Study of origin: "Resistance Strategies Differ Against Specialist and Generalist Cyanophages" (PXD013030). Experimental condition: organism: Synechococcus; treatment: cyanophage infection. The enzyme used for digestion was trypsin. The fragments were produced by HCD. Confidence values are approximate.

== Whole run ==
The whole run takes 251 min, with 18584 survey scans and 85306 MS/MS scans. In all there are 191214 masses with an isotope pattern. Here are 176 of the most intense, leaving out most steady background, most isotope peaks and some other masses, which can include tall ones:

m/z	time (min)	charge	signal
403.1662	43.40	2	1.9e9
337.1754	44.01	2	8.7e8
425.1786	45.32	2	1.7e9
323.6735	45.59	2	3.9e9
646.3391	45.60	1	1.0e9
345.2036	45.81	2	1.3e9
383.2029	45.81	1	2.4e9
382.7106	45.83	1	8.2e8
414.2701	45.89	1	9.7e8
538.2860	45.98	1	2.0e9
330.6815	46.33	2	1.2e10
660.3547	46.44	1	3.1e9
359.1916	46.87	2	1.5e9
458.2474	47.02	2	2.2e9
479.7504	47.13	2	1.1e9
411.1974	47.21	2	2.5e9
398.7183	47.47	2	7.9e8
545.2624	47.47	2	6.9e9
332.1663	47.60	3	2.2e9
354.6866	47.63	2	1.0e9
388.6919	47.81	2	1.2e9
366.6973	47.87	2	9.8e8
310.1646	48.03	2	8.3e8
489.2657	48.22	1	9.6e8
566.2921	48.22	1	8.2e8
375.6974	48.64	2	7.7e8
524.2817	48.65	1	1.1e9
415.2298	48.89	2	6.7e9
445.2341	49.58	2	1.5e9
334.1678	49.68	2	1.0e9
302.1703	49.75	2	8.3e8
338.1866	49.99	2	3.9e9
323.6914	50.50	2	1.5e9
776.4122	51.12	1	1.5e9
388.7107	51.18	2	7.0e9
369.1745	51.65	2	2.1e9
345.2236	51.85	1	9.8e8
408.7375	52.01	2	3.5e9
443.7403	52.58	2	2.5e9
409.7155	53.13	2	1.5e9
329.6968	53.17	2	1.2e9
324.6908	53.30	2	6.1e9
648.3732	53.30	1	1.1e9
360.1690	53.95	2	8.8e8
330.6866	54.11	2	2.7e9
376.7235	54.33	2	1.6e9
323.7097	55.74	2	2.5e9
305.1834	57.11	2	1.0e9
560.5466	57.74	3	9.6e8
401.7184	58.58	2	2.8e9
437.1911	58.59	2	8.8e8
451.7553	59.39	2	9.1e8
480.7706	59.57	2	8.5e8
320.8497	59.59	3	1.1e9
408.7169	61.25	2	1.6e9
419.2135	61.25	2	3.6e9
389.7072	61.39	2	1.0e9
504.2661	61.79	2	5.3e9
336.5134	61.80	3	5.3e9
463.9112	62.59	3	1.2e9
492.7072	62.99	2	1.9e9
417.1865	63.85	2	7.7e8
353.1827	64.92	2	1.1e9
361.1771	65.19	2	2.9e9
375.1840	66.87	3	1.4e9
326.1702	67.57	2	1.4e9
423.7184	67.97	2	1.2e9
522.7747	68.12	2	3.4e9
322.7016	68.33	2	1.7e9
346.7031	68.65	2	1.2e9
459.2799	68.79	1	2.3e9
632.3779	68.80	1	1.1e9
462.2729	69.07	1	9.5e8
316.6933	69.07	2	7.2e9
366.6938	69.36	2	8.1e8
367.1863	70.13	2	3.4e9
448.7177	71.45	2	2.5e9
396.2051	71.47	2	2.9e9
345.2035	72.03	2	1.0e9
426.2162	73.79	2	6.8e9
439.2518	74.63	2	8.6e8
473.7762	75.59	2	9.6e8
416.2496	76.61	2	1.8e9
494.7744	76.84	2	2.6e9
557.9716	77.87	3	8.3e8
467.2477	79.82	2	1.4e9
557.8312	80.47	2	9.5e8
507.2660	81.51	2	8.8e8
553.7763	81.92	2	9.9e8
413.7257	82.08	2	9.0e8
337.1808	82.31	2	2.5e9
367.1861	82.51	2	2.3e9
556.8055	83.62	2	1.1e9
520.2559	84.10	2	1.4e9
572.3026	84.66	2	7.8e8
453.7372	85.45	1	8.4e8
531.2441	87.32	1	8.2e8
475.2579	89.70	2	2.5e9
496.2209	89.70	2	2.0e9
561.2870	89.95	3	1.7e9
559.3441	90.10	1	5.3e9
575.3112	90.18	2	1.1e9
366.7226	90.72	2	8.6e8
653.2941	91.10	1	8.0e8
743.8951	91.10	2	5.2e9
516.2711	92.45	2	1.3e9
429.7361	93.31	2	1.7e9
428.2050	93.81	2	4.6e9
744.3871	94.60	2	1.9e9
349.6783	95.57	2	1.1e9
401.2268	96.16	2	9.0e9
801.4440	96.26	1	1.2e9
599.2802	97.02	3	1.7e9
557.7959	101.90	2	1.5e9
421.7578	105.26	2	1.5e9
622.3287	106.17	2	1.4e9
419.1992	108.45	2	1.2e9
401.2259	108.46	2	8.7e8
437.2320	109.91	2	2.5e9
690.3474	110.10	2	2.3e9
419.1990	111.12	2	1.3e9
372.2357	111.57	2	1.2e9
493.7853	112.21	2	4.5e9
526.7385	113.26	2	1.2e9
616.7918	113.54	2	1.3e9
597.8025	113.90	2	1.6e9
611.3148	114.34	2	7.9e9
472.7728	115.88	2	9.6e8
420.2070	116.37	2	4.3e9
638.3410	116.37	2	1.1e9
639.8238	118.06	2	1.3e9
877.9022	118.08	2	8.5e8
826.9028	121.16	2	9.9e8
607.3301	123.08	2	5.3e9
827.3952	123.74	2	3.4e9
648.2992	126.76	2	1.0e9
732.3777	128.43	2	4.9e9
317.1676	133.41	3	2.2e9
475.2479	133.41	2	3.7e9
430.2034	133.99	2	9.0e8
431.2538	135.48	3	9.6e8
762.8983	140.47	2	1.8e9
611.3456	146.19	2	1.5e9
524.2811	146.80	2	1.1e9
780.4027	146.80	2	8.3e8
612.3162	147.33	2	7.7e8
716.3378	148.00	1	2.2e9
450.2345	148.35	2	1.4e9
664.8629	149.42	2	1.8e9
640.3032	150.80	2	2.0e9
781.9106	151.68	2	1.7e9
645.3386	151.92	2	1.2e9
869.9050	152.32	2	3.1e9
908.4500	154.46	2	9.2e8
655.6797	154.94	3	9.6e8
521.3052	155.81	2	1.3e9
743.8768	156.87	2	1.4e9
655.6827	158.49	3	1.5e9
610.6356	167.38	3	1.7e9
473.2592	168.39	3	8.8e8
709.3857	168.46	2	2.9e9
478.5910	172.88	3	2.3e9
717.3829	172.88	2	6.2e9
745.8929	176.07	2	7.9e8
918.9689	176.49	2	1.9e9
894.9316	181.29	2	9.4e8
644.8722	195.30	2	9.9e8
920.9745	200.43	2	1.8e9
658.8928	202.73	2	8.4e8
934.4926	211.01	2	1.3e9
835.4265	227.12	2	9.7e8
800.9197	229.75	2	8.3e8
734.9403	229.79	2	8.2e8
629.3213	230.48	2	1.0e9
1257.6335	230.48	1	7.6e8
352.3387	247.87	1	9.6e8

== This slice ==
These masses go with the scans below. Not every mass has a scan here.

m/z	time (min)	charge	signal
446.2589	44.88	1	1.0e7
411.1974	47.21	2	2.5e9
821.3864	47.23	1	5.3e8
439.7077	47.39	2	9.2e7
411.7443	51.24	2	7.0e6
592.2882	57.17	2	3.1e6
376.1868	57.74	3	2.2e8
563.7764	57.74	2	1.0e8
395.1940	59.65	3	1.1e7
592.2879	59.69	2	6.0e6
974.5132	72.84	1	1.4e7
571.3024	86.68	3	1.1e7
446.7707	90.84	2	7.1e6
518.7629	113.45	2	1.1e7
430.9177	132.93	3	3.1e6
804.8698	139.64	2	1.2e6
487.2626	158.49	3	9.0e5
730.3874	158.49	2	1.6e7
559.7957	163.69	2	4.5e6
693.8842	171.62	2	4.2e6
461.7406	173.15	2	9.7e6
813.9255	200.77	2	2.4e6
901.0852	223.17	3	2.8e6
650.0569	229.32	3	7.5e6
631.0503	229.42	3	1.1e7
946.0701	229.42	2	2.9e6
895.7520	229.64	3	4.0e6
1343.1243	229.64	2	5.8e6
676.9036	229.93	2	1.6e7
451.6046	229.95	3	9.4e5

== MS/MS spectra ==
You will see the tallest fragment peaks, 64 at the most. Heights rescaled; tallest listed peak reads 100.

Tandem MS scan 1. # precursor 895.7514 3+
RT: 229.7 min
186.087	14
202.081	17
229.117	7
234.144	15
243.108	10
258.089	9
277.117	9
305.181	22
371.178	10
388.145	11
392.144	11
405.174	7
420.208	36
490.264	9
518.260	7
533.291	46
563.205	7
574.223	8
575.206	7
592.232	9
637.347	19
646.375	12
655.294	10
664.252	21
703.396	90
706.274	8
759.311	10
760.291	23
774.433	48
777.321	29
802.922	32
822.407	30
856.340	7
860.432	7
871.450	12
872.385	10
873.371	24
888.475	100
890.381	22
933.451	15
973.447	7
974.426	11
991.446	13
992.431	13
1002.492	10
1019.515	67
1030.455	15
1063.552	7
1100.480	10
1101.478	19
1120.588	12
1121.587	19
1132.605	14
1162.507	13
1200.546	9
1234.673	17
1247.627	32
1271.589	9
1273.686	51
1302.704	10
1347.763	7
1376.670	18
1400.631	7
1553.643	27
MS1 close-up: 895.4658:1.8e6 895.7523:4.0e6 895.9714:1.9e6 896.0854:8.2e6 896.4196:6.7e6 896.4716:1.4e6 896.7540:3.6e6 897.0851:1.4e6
Ranked matches:
  NSGEGFNALTGNFEDLMNAGILDASK (confidence 0.99)
Peak labels: 234.144 is y2+, 305.181 is y3+, 420.208 is y4+, 533.291 is y5+, 646.375 is y6+, 703.396 is y7+, 774.433 is y8+, 888.475 is y9+, 1019.515 is y10+, 1132.605 is y11+, 1247.627 is y12+, 1376.670 is y13+, 202.081 is b2+, 388.145 is b4+, 592.232 is b6+, 706.274 is b7+, 777.321 is b8+, 991.446 is b10+, 1162.507 is b12+, 1553.643 is b15+, 871.450 is y9-NH3+, 1002.492 is y10-NH3+, 574.223 is b6-H2O+, 575.206 is b6-NH3+, 760.291 is b8-NH3+, 872.385 is b9-H2O+, 873.371 is b9-NH3+, 974.426 is b10-NH3+, 1030.455 is b11-H2O+, 186.087 is NA internal, 229.117 is DL internal, 243.108 is NAG internal, 277.117 is FE internal, 392.144 is FED internal

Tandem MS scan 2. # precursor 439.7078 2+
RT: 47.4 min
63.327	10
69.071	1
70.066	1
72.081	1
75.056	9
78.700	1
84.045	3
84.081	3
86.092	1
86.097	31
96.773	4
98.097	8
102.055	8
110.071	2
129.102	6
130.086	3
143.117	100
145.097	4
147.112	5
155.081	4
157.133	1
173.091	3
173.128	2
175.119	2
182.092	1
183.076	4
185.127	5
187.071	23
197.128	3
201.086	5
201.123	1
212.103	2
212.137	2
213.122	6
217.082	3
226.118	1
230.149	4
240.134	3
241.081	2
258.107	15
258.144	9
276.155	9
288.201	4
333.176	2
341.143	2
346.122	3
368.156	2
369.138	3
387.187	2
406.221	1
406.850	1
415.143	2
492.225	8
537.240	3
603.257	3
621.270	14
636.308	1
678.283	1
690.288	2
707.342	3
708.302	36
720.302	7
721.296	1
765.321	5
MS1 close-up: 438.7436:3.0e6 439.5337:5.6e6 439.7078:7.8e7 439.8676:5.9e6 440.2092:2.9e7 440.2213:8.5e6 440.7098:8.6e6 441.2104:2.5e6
Ranked matches:
  (cam)-ISESEEK (confidence 0.50)
  something unlisted (confidence 0.50)
Peak labels: 147.112 is y1+, 276.155 is y2+, 492.225 is y4+, 621.270 is y5+, 708.302 is y6+, 258.144 is b2+, 387.187 is b3+, 603.257 is b5+, 129.102 is y1-H2O+, 130.086 is y1-NH3+, 690.288 is y6-H2O+, 240.134 is b2-H2O+, 143.117 is a1+, 230.149 is a2+, 217.082 is SE internal, 346.122 is ESE internal, 84.045 is immonium E-H2O, 84.081 is immonium K-NH3, 86.097 is immonium L/I, 102.055 is immonium E

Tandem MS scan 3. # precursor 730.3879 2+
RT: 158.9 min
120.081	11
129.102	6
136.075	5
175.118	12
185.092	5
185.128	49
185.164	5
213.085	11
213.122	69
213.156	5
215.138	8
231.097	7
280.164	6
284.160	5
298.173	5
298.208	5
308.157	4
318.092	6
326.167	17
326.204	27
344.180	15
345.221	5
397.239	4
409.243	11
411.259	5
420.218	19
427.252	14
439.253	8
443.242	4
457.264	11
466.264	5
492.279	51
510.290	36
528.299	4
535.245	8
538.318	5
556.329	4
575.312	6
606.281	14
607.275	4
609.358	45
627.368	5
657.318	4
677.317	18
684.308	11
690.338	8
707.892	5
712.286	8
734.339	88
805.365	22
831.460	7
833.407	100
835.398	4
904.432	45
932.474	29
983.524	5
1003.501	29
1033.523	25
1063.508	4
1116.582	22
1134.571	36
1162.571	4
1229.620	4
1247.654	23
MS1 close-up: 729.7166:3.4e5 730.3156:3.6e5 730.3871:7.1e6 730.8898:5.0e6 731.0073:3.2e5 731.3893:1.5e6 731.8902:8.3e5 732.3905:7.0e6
Ranked matches:
  ETILVVDDEASIR (confidence 0.90)
Peak labels: 175.118 is y1+, 575.312 is y5+, 690.338 is y6+, 805.365 is y7+, 904.432 is y8+, 1003.501 is y9+, 1116.582 is y10+, 231.097 is b2+, 344.180 is b3+, 457.264 is b4+, 556.329 is b5+, 213.085 is b2-H2O+, 326.167 is b3-H2O+, 439.253 is b4-H2O+, 538.318 is b5-H2O+, 427.252 is LVVD internal

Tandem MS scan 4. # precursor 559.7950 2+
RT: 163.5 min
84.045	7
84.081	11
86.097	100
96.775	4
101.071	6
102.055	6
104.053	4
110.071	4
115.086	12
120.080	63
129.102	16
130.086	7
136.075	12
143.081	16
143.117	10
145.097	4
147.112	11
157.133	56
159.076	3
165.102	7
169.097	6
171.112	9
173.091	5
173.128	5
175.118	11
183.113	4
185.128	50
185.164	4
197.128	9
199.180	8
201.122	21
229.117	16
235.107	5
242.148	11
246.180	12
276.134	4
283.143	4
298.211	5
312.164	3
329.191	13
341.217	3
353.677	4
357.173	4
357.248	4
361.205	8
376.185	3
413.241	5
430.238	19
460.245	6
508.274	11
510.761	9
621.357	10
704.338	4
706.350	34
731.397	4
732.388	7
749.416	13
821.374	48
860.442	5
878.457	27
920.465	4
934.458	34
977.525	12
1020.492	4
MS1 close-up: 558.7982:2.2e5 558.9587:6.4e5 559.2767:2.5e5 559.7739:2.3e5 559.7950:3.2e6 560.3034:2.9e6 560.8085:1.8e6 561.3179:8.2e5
Ranked matches:
  ALLDFETPGR (confidence 0.99)
Peak labels: 175.118 is y1+, 329.191 is y3+, 430.238 is y4+, 706.350 is y6+, 353.677 is y6++, 821.374 is y7+, 934.458 is y8+, 185.128 is b2+, 298.211 is b3+, 413.241 is b4+, 312.164 is y3-NH3+, 157.133 is a2+, 201.122 is LD-CO internal, 229.117 is LD internal, 376.185 is LDF internal, 84.045 is immonium E-H2O, 86.097 is immonium L/I, 102.055 is immonium E, 120.080 is immonium F

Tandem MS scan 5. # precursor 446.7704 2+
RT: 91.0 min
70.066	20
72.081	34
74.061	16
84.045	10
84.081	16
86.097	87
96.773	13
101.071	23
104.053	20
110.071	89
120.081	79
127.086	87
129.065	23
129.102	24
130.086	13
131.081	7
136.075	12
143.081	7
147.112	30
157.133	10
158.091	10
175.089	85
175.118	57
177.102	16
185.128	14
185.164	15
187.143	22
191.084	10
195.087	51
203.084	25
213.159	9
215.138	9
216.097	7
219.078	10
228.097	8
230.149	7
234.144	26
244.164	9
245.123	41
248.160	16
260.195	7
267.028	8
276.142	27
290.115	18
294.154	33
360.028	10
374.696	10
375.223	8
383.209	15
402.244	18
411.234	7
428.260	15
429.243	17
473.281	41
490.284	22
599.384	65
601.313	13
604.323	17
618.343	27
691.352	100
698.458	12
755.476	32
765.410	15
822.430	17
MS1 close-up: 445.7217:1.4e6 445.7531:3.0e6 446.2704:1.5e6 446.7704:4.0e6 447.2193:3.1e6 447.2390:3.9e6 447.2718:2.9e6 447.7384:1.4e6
Ranked matches:
  HGVPLTLR (confidence 0.95)
Peak labels: 175.118 is y1+, 599.384 is y5+, 698.458 is y6+, 755.476 is y7+, 195.087 is b2+, 294.154 is b3+, 158.091 is y1-NH3+, 276.142 is b3-H2O+, 70.066 is immonium P, 72.081 is immonium V, 74.061 is immonium T, 86.097 is immonium L/I, 110.071 is immonium H

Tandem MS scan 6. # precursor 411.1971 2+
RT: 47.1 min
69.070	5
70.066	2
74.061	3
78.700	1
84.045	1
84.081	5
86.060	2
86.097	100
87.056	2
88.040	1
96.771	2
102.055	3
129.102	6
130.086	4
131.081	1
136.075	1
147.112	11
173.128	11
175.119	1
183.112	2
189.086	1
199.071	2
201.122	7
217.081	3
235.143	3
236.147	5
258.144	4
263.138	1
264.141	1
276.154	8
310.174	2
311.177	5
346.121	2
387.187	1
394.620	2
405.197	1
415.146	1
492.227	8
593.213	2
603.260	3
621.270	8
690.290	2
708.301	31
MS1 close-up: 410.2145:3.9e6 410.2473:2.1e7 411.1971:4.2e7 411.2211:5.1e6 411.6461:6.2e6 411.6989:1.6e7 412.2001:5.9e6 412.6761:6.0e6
Ranked matches:
  ISESEEK (confidence 0.99)
Peak labels: 147.112 is y1+, 276.154 is y2+, 405.197 is y3+, 492.227 is y4+, 621.270 is y5+, 708.301 is y6+, 201.122 is b2+, 129.102 is y1-H2O+, 130.086 is y1-NH3+, 258.144 is y2-H2O+, 387.187 is y3-H2O+, 603.260 is y5-H2O+, 690.290 is y6-H2O+, 183.112 is b2-H2O+, 173.128 is a2+, 189.086 is SE-CO internal, 199.071 is SE-H2O internal, 217.081 is SE internal, 346.121 is ESE internal, 84.045 is immonium E-H2O, 84.081 is immonium K-NH3, 86.097 is immonium L/I, 102.055 is immonium E

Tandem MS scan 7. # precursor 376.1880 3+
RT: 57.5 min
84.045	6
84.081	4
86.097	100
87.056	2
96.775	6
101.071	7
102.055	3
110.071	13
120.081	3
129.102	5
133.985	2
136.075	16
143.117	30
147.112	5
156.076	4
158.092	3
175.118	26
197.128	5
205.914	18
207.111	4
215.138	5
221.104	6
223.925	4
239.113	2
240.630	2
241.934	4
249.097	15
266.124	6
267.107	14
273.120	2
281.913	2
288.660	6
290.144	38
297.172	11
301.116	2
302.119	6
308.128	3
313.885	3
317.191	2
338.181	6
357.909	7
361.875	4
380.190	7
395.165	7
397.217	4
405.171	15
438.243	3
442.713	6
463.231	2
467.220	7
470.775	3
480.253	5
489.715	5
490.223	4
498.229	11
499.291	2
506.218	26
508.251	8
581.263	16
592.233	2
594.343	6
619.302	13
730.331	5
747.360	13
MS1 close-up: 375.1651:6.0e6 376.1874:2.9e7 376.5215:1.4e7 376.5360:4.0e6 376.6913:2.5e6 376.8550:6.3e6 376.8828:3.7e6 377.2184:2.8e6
Ranked matches:
  IEHQITDDR (confidence 0.99)
Peak labels: 175.118 is y1+, 290.144 is y2+, 405.171 is y3+, 506.218 is y4+, 619.302 is y5+, 747.360 is y6+, 442.713 is y7++, 380.190 is b3+, 508.251 is b4+, 158.092 is y1-NH3+, 273.120 is y2-NH3+, 730.331 is y6-NH3+, 498.229 is y8-H2O++, 215.138 is a2+, 480.253 is a4+, 239.113 is EH-CO internal, 249.097 is EH-H2O internal, 266.124 is HQ internal, 267.107 is EH internal, 395.165 is EHQ internal, 84.045 is immonium E-H2O, 86.097 is immonium L/I, 101.071 is immonium Q, 102.055 is immonium E, 110.071 is immonium H

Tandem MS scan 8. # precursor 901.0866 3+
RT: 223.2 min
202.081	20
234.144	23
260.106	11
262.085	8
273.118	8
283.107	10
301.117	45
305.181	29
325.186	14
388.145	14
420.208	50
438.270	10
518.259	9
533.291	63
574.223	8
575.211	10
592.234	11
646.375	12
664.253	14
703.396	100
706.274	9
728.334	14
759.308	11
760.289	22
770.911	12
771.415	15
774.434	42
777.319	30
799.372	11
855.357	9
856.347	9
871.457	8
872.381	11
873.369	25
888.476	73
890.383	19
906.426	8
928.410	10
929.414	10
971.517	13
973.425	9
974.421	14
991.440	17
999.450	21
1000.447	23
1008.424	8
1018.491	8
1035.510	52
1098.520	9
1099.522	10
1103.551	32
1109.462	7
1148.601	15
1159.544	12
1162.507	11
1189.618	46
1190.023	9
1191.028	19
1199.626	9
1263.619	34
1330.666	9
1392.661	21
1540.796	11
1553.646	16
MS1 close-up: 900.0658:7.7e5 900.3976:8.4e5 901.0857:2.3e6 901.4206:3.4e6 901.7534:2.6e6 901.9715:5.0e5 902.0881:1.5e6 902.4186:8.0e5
Against scan 1, this peptide measures about 16.01 Da heavier. The peaks in common include scan 1's y2+, y3+, y4+, y5+, y6+, y7+, y8+ and y9+. Shifted by that mass: scan 1's y10+ to 1035.510, y11+ to 1148.601, y12+ to 1263.619, y13+ to 1392.661.
Ranked matches:
  NSGEGFNALTGNFEDLM(ox)NAGILDASK (confidence 0.99)
Peak labels: 234.144 is y2+, 305.181 is y3+, 420.208 is y4+, 533.291 is y5+, 646.375 is y6+, 703.396 is y7+, 774.434 is y8+, 888.476 is y9+, 1035.510 is y10+, 518.259 is y10++, 1148.601 is y11+, 1263.619 is y12+, 1392.661 is y13+, 906.426 is y17++, 202.081 is b2+, 388.145 is b4+, 592.234 is b6+, 706.274 is b7+, 777.319 is b8+, 991.440 is b10+, 1162.507 is b12+, 1553.646 is b15+, 871.457 is y9-NH3+, 971.517 is y10-CH4SO+, 1018.491 is y10-NH3+, 1199.626 is y12-CH4SO+, 574.223 is b6-H2O+, 575.211 is b6-NH3+, 759.308 is b8-H2O+, 760.289 is b8-NH3+, 872.381 is b9-H2O+, 873.369 is b9-NH3+, 973.425 is b10-H2O+, 974.421 is b10-NH3+, 262.085 is M(ox)N internal, 273.118 is TGN internal

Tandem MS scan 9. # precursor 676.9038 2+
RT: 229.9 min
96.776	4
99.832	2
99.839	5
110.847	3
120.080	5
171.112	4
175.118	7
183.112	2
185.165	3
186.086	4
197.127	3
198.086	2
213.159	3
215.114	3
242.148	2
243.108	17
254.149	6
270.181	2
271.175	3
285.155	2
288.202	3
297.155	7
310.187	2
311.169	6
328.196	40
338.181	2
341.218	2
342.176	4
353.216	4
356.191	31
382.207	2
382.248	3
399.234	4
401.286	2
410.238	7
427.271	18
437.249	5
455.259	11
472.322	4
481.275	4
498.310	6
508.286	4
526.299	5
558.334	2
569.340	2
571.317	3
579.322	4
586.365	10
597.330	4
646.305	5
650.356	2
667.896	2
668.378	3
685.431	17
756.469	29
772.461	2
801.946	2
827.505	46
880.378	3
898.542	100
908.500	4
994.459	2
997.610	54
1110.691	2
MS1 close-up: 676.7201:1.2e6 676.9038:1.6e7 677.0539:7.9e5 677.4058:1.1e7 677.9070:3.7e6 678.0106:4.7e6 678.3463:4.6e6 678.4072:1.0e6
Ranked matches:
  GGAGLVAAAVNALLR (confidence 0.99)
Peak labels: 175.118 is y1+, 288.202 is y2+, 401.286 is y3+, 472.322 is y4+, 586.365 is y5+, 685.431 is y6+, 756.469 is y7+, 827.505 is y8+, 898.542 is y9+, 997.610 is y10+, 1110.691 is y11+, 186.086 is b3+, 243.108 is b4+, 356.191 is b5+, 455.259 is b6+, 526.299 is b7+, 597.330 is b8+, 271.175 is y2-NH3+, 569.340 is y5-NH3+, 338.181 is b5-H2O+, 437.249 is b6-H2O+, 508.286 is b7-H2O+, 579.322 is b8-H2O+, 650.356 is b9-H2O+, 215.114 is a4+, 328.196 is a5+, 667.896 is prec-H2O++, 171.112 is GL internal, 185.165 is LV-CO internal, 213.159 is LV internal, 242.148 is AGL internal, 270.181 is GLV internal, 285.155 is AVN internal, 341.218 is AGLV internal

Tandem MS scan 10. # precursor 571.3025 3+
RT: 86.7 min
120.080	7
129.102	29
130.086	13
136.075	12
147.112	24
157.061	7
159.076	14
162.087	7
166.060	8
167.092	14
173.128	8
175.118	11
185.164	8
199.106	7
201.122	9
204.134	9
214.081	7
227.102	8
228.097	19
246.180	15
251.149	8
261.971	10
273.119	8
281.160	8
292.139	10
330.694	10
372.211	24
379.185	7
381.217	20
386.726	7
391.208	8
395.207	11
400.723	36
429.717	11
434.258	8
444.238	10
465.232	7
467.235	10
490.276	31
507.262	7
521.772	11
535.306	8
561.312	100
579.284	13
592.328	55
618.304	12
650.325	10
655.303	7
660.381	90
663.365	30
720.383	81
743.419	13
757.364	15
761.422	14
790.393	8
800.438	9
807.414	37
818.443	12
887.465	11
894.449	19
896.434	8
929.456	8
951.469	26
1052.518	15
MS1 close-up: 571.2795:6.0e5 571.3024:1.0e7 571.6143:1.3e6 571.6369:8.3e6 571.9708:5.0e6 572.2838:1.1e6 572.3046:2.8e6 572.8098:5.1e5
Ranked matches:
  H(cam)PVVAVTGSSGAGTSTVK (confidence 0.65)
  (cam)-HPVVAVTGSSGAGTSTVK (confidence 0.05)
  something unlisted (confidence 0.30)
The site of the modification is ambiguous.
Peak labels, assuming the first: 147.112 is y1+, 246.180 is y2+, 434.258 is y4+, 535.306 is y5+, 592.328 is y6+, 663.365 is y7+, 720.383 is y8+, 807.414 is y9+, 894.449 is y10+, 951.469 is y11+, 1052.518 is y12+, 292.139 is b2+, 391.208 is b3+, 490.276 is b4+, 561.312 is b5+, 281.160 is b5++, 660.381 is b6+, 330.694 is b6++, 761.422 is b7+, 381.217 is b7++, 818.443 is b8+, 129.102 is y1-H2O+, 130.086 is y1-NH3+, 790.393 is y9-NH3+, 395.207 is y9-H2O++, 467.235 is y11-H2O++, 743.419 is b7-H2O+, 372.211 is b7-H2O++, 800.438 is b8-H2O+, 400.723 is b8-H2O++, 887.465 is b9-H2O+, 444.238 is b9-H2O++, 167.092 is a1+, 159.076 is TG internal, 173.128 is VT-CO internal, 201.122 is VT internal, 273.119 is SGAG internal

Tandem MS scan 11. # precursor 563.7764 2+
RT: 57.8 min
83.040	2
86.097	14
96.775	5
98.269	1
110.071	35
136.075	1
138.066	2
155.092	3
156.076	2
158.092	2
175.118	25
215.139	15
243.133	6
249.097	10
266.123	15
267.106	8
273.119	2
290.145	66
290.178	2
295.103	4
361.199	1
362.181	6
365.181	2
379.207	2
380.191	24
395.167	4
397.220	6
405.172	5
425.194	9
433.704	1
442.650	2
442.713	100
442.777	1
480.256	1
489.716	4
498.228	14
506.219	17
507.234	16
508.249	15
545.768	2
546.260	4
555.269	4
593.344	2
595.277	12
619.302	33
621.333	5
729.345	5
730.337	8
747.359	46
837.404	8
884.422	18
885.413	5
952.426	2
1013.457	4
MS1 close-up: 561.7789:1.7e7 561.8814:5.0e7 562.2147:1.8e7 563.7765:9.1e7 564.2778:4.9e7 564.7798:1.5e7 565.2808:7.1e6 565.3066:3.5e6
Same neutral mass as scan 7, in a different charge state and at about the same time. Recurring here: that scan's b4+, y1+, y2+, y3+, y4+, y5+, y6+ and y7++.
Ranked matches:
  IEHQITDDR (confidence 0.99)
Peak labels: 175.118 is y1+, 290.145 is y2+, 405.172 is y3+, 506.219 is y4+, 619.302 is y5+, 747.359 is y6+, 884.422 is y7+, 442.713 is y7++, 1013.457 is y8+, 507.234 is y8++, 243.133 is b2+, 380.191 is b3+, 508.249 is b4+, 621.333 is b5+, 837.404 is b7+, 952.426 is b8+, 158.092 is y1-NH3+, 273.119 is y2-NH3+, 729.345 is y6-H2O+, 730.337 is y6-NH3+, 365.181 is y6-H2O++, 433.704 is y7-H2O++, 498.228 is y8-H2O++, 362.181 is b3-H2O+, 215.139 is a2+, 480.256 is a4+, 249.097 is EH-H2O internal, 266.123 is HQ internal, 267.106 is EH internal, 379.207 is HQI internal, 395.167 is EHQ internal, 86.097 is immonium L/I, 110.071 is immonium H

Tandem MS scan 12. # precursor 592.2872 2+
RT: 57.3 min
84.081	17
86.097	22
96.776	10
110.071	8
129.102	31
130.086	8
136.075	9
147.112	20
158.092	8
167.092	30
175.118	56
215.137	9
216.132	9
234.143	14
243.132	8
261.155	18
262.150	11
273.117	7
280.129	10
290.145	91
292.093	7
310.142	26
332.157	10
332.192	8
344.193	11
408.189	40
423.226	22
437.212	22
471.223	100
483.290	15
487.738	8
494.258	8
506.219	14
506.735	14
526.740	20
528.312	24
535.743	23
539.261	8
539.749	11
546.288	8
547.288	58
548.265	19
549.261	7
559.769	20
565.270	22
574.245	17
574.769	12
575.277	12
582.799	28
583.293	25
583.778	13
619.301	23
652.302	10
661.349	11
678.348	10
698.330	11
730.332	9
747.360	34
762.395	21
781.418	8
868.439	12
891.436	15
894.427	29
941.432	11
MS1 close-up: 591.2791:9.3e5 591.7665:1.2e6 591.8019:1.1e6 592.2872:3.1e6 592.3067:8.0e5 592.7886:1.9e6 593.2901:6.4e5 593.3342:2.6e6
Against scan 7, this peptide measures about 57.02 Da heavier. Shared peaks include that scan's y1+, y2+, y4+, y5+ and y6+. Moved by the same mass, divided by the ion's charge: scan 7's b3+ to 437.212, b4+ to 565.270, y7++ to 471.223.
Ranked matches:
  IEH(cam)QITDDR (confidence 0.90)
Peak labels: 175.118 is y1+, 290.145 is y2+, 506.219 is y4+, 619.301 is y5+, 747.360 is y6+, 941.432 is y7+, 471.223 is y7++, 535.743 is y8++, 243.132 is b2+, 437.212 is b3+, 565.270 is b4+, 678.348 is b5+, 894.427 is b7+, 158.092 is y1-NH3+, 273.117 is y2-NH3+, 730.332 is y6-NH3+, 526.740 is y8-H2O++, 215.137 is a2+, 583.778 is prec-NH3++, 86.097 is immonium L/I, 110.071 is immonium H

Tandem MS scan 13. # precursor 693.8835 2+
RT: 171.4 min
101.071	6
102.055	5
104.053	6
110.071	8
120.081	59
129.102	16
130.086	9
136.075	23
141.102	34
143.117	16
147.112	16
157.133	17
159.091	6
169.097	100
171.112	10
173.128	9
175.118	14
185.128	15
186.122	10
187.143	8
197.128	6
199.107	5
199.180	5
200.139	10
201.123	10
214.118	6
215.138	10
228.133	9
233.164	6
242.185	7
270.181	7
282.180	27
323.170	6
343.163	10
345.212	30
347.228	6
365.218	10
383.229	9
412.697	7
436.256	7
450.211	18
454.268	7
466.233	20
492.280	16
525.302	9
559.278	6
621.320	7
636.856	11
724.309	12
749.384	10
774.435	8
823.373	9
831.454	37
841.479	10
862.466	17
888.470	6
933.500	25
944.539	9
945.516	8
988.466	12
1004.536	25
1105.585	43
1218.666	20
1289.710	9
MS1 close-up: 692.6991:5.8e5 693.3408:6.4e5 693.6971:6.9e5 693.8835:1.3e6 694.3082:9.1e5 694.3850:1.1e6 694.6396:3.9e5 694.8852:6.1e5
Ranked matches:
  PAITAALQEFPTK (confidence 0.99)
Peak labels: 147.112 is y1+, 345.212 is y3+, 492.280 is y4+, 621.320 is y5+, 749.384 is y6+, 862.466 is y7+, 933.500 is y8+, 1004.536 is y9+, 1105.585 is y10+, 1218.666 is y11+, 1289.710 is y12+, 169.097 is b2+, 282.180 is b3+, 383.229 is b4+, 454.268 is b5+, 525.302 is b6+, 129.102 is y1-H2O+, 130.086 is y1-NH3+, 365.218 is b4-H2O+, 436.256 is b5-H2O+, 141.102 is a2+, 157.133 is AI-CO internal, 171.112 is PT-CO internal, 185.128 is AI internal, 187.143 is IT-CO internal, 197.128 is IT-H2O internal, 199.107 is PT internal, 215.138 is IT internal, 101.071 is immonium Q, 102.055 is immonium E, 120.081 is immonium F

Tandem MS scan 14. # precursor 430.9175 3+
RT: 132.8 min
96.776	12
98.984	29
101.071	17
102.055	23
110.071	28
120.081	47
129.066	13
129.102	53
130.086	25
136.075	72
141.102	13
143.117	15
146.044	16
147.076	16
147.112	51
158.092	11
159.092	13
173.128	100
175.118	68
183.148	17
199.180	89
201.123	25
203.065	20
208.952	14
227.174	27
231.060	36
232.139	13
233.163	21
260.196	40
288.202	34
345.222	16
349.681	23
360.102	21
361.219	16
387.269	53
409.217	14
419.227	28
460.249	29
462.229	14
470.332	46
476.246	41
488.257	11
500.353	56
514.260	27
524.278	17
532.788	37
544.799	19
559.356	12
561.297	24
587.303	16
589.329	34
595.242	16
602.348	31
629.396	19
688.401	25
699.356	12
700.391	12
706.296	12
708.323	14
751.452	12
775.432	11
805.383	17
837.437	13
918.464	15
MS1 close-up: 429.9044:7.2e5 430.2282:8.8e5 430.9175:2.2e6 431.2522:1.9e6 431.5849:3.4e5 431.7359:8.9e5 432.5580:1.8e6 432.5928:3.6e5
Ranked matches:
  LLINHDDPILK (confidence 0.99)
Peak labels: 147.112 is y1+, 260.196 is y2+, 470.332 is y4+, 700.391 is y6+, 837.437 is y7+, 419.227 is y7++, 476.246 is y8++, 532.788 is y9++, 589.329 is y10++, 227.174 is b2+, 918.464 is b8+, 129.102 is y1-H2O+, 130.086 is y1-NH3+, 524.278 is y9-NH3++, 199.180 is a2+, 110.071 is immonium H

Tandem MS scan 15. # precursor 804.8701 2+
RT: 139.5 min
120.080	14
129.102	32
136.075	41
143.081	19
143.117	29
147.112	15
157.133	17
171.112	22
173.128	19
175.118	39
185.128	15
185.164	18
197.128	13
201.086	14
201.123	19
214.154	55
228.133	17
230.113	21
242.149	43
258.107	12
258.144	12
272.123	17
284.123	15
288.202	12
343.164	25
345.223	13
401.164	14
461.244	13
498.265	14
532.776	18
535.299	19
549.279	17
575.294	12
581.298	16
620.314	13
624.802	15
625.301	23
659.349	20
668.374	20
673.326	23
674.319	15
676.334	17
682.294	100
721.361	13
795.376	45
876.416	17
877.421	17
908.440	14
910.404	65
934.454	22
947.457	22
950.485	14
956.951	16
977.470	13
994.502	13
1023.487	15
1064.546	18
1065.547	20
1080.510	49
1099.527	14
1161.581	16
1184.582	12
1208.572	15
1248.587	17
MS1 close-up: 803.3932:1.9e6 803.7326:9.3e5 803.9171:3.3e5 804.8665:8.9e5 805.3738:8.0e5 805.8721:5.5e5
Ranked matches:
  AAEEQGIDLPYSC(cam)R (confidence 0.99)
Peak labels: 175.118 is y1+, 682.294 is y5+, 795.376 is y6+, 910.404 is y7+, 1023.487 is y8+, 1080.510 is y9+, 1208.572 is y10+, 143.081 is b2+, 272.123 is b3+, 401.164 is b4+, 136.075 is immonium Y

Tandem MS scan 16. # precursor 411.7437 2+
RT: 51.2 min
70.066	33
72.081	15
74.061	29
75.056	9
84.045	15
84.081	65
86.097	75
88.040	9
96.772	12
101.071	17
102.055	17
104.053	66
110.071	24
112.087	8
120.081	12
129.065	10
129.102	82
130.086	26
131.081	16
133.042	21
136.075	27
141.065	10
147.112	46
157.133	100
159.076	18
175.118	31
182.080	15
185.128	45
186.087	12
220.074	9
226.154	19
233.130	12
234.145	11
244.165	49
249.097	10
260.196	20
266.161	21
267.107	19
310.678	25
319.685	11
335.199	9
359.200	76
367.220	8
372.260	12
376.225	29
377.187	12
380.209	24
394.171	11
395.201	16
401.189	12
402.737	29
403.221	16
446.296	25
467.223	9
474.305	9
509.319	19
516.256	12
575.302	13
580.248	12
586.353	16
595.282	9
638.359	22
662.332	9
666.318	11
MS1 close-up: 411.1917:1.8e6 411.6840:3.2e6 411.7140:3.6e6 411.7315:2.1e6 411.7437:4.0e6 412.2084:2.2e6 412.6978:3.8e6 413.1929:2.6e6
Ranked matches:
  ALEHKPK (confidence 0.99)
Peak labels: 147.112 is y1+, 244.165 is y2+, 372.260 is y3+, 509.319 is y4+, 638.359 is y5+, 319.685 is y5++, 376.225 is y6++, 185.128 is b2+, 129.102 is y1-H2O+, 130.086 is y1-NH3+, 226.154 is y2-H2O+, 310.678 is y5-H2O++, 367.220 is y6-H2O++, 157.133 is a2+, 402.737 is prec-H2O++, 395.201 is EHK internal, 70.066 is immonium P, 84.045 is immonium E-H2O, 84.081 is immonium K-NH3, 86.097 is immonium L/I, 102.055 is immonium E, 110.071 is immonium H

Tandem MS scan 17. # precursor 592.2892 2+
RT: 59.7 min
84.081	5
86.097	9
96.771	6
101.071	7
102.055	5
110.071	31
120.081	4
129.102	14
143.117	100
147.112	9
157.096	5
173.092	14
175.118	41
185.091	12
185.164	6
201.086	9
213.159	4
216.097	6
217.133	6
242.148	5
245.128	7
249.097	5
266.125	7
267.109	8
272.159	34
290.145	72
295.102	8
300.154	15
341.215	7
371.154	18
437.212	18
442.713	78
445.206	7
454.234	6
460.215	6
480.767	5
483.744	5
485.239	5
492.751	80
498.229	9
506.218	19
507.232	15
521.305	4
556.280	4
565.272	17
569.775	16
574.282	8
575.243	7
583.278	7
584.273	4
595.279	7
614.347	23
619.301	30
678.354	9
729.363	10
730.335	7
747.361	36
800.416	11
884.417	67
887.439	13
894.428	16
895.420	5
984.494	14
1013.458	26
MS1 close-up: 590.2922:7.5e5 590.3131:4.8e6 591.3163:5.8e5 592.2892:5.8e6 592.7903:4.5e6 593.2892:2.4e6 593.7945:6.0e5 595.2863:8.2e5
The same precursor as scan 12, but 2 min later. A modification may sit on another residue here, which would move the fragments between the two sites. Shared peaks include that scan's b4+, b5+, b7+, y1+, y2+, y4+, y5+ and y6+.
Ranked matches:
  (cam)-IEHQITDDR (confidence 0.85)
  something unlisted (confidence 0.15)
Peak labels: 175.118 is y1+, 290.145 is y2+, 506.218 is y4+, 619.301 is y5+, 747.361 is y6+, 884.417 is y7+, 442.713 is y7++, 1013.458 is y8+, 507.232 is y8++, 300.154 is b2+, 437.212 is b3+, 565.272 is b4+, 678.354 is b5+, 894.428 is b7+, 730.335 is y6-NH3+, 498.229 is y8-H2O++, 143.117 is a1+, 272.159 is a2+, 583.278 is prec-H2O++, 242.148 is QI internal, 249.097 is EH-H2O internal, 266.125 is HQ internal, 267.109 is EH internal, 86.097 is immonium L/I, 101.071 is immonium Q, 102.055 is immonium E, 110.071 is immonium H

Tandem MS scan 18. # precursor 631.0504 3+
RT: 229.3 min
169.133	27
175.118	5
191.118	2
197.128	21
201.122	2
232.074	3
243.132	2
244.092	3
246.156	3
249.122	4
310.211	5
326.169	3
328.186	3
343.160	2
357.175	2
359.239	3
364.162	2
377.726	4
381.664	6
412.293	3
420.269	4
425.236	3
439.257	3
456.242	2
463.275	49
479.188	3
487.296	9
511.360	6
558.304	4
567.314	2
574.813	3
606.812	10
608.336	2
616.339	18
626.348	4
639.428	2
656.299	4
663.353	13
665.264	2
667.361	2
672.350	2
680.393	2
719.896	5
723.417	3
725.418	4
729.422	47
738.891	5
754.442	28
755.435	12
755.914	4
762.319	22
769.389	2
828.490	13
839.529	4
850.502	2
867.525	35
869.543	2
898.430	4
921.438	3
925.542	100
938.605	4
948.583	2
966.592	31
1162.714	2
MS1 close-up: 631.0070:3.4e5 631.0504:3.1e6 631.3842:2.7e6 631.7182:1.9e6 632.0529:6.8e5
Ranked matches:
  KIGLVQDLVPVLEQIAR (confidence 0.99)
Peak labels: 175.118 is y1+, 246.156 is y2+, 359.239 is y3+, 487.296 is y4+, 616.339 is y5+, 729.422 is y6+, 828.490 is y7+, 925.542 is y8+, 463.275 is y8++, 412.293 is b4+, 511.360 is b5+, 754.442 is b7+, 377.726 is b7++, 867.525 is b8+, 966.592 is b9+, 1162.714 is b11+, 850.502 is b8-NH3+, 948.583 is b9-H2O+, 839.529 is a8+, 938.605 is a9+, 169.133 is VP-CO internal, 197.128 is VP internal, 243.132 is LE internal, 244.092 is QD internal, 310.211 is LVP internal, 328.186 is DLV internal, 343.160 is VQD internal, 357.175 is QDL internal, 425.236 is DLVP internal, 456.242 is LVQD internal, 567.314 is PVLEQ internal, 680.393 is PVLEQI internal

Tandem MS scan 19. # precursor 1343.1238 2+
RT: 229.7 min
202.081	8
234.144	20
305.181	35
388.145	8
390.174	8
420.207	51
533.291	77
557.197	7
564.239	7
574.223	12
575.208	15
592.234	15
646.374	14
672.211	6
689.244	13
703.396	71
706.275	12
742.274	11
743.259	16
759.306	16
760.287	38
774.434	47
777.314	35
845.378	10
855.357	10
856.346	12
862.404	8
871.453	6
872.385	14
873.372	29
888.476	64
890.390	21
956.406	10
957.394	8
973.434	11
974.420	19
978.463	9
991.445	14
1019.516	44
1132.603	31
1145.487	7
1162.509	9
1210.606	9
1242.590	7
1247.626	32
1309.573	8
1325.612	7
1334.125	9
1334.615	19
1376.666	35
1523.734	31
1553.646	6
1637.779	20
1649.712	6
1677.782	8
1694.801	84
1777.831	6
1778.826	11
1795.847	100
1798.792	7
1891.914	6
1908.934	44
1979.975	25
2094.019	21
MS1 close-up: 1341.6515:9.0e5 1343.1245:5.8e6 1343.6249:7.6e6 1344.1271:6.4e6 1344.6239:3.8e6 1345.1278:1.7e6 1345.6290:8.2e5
Same neutral mass as scan 1, in a different charge state and at about the same time. The peaks in common include scan 1's y6+, y7+, y8+, y9+, y10+, y11+, y12+ and y13+.
Ranked matches:
  NSGEGFNALTGNFEDLMNAGILDASK (confidence 0.99)
Peak labels: 234.144 is y2+, 305.181 is y3+, 420.207 is y4+, 533.291 is y5+, 646.374 is y6+, 703.396 is y7+, 774.434 is y8+, 888.476 is y9+, 1019.516 is y10+, 1132.603 is y11+, 1247.626 is y12+, 1376.666 is y13+, 1523.734 is y14+, 1637.779 is y15+, 1694.801 is y16+, 1795.847 is y17+, 1908.934 is y18+, 1979.975 is y19+, 2094.019 is y20+, 1242.590 is y24++, 202.081 is b2+, 388.145 is b4+, 592.234 is b6+, 706.275 is b7+, 777.314 is b8+, 890.390 is b9+, 991.445 is b10+, 1162.509 is b12+, 1309.573 is b13+, 1553.646 is b15+, 871.453 is y9-NH3+, 1677.782 is y16-NH3+, 1777.831 is y17-H2O+, 1778.826 is y17-NH3+, 1891.914 is y18-NH3+, 574.223 is b6-H2O+, 575.208 is b6-NH3+, 689.244 is b7-NH3+, 759.306 is b8-H2O+, 760.287 is b8-NH3+, 872.385 is b9-H2O+, 873.372 is b9-NH3+, 973.434 is b10-H2O+, 974.420 is b10-NH3+, 1145.487 is b12-NH3+, 1649.712 is b16-NH3+, 564.239 is a6+, 862.404 is a9+, 1334.125 is prec-H2O++, 1334.615 is prec-NH3++, 390.174 is GFNA internal

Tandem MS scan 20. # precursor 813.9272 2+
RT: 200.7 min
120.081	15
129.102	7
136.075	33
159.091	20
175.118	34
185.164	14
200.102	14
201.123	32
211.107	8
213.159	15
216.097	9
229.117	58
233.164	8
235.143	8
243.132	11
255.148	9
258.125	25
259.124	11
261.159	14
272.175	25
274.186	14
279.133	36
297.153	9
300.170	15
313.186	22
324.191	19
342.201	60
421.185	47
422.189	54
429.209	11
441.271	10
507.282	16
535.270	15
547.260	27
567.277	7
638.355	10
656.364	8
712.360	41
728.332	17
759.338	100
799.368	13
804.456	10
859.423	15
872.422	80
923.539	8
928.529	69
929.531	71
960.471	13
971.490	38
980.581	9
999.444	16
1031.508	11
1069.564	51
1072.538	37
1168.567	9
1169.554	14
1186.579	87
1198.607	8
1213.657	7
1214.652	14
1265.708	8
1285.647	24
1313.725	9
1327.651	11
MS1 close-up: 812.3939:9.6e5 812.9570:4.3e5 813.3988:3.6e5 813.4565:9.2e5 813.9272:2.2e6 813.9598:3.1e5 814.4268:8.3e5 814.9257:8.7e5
Ranked matches: not identified

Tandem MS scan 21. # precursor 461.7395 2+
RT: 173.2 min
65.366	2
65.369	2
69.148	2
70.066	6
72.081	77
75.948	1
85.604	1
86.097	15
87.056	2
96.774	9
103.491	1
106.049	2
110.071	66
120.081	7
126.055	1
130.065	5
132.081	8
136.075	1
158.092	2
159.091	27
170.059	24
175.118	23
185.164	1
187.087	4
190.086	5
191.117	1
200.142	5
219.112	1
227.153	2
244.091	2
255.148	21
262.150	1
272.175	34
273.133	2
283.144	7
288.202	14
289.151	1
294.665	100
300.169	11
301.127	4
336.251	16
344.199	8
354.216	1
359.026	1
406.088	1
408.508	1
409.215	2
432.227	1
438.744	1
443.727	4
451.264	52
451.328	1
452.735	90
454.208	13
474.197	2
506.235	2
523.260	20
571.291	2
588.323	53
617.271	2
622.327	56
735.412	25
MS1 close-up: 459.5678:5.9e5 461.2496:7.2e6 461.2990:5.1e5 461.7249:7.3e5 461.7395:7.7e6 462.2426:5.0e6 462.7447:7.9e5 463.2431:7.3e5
Ranked matches: not identified

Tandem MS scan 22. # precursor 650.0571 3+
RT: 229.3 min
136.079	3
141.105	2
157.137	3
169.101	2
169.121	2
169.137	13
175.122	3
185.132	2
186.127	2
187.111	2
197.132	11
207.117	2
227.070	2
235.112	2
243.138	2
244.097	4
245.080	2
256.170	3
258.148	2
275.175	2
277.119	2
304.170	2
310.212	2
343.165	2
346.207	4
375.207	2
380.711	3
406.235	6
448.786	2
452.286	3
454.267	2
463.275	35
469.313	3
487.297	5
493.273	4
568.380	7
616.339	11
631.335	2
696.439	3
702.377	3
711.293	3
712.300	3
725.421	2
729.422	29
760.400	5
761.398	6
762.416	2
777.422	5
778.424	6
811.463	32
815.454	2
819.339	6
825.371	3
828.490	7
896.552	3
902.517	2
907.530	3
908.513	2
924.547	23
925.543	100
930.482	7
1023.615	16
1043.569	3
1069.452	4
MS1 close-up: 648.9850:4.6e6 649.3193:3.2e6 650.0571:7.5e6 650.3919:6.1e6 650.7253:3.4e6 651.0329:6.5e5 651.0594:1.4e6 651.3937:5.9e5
Relative to scan 18, the neutral mass is about 57.02 Da heavier. The peaks in common include that scan's y4+, y5+, y6+, y7+, y8+ and y8++. Shifted by that mass, divided by the ion's charge: scan 18's b4+ to 469.313, b5+ to 568.380, b7+ to 811.463, b7++ to 406.235, b8+ to 924.547.
Ranked matches:
  K(cam)IGLVQDLVPVLEQIAR (confidence 0.55)
  (cam)-KIGLVQDLVPVLEQIAR (confidence 0.15)
  something unlisted (confidence 0.30)
The site of the modification is ambiguous.
Peak labels, assuming the first: 487.297 is y4+, 616.339 is y5+, 729.422 is y6+, 828.490 is y7+, 925.543 is y8+, 463.275 is y8++, 469.313 is b4+, 568.380 is b5+, 696.439 is b6+, 811.463 is b7+, 406.235 is b7++, 924.547 is b8+, 1023.615 is b9+, 908.513 is y8-NH3+, 452.286 is b4-NH3+, 454.267 is b8-NH3++, 896.552 is a8+, 310.212 is LVP internal

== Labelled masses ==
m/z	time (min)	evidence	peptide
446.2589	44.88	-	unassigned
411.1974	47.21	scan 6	ISESEEK
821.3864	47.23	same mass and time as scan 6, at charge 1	ISESEEK
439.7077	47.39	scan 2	(cam)-ISESEEK (uncertain)
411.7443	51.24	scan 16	ALEHKPK
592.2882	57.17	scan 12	IEH(cam)QITDDR
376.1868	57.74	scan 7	IEHQITDDR
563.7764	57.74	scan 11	IEHQITDDR
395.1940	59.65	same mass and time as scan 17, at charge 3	(cam)-IEHQITDDR
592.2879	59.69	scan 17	(cam)-IEHQITDDR
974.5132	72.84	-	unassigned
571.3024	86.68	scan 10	H(cam)PVVAVTGSSGAGTSTVK (uncertain)
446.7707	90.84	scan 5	HGVPLTLR
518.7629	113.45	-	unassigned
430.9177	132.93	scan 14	LLINHDDPILK
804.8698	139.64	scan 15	AAEEQGIDLPYSC(cam)R
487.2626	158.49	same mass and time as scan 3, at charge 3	ETILVVDDEASIR
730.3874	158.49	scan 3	ETILVVDDEASIR
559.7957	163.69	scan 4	ALLDFETPGR
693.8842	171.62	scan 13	PAITAALQEFPTK
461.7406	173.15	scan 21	unassigned
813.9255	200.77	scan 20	unassigned
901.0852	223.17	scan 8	NSGEGFNALTGNFEDLM(ox)NAGILDASK
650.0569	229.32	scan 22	K(cam)IGLVQDLVPVLEQIAR (uncertain)
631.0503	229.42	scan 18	KIGLVQDLVPVLEQIAR
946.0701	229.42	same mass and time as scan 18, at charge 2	KIGLVQDLVPVLEQIAR
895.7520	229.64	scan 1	NSGEGFNALTGNFEDLMNAGILDASK
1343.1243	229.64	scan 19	NSGEGFNALTGNFEDLMNAGILDASK
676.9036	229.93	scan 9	GGAGLVAAAVNALLR
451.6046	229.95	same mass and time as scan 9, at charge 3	GGAGLVAAAVNALLR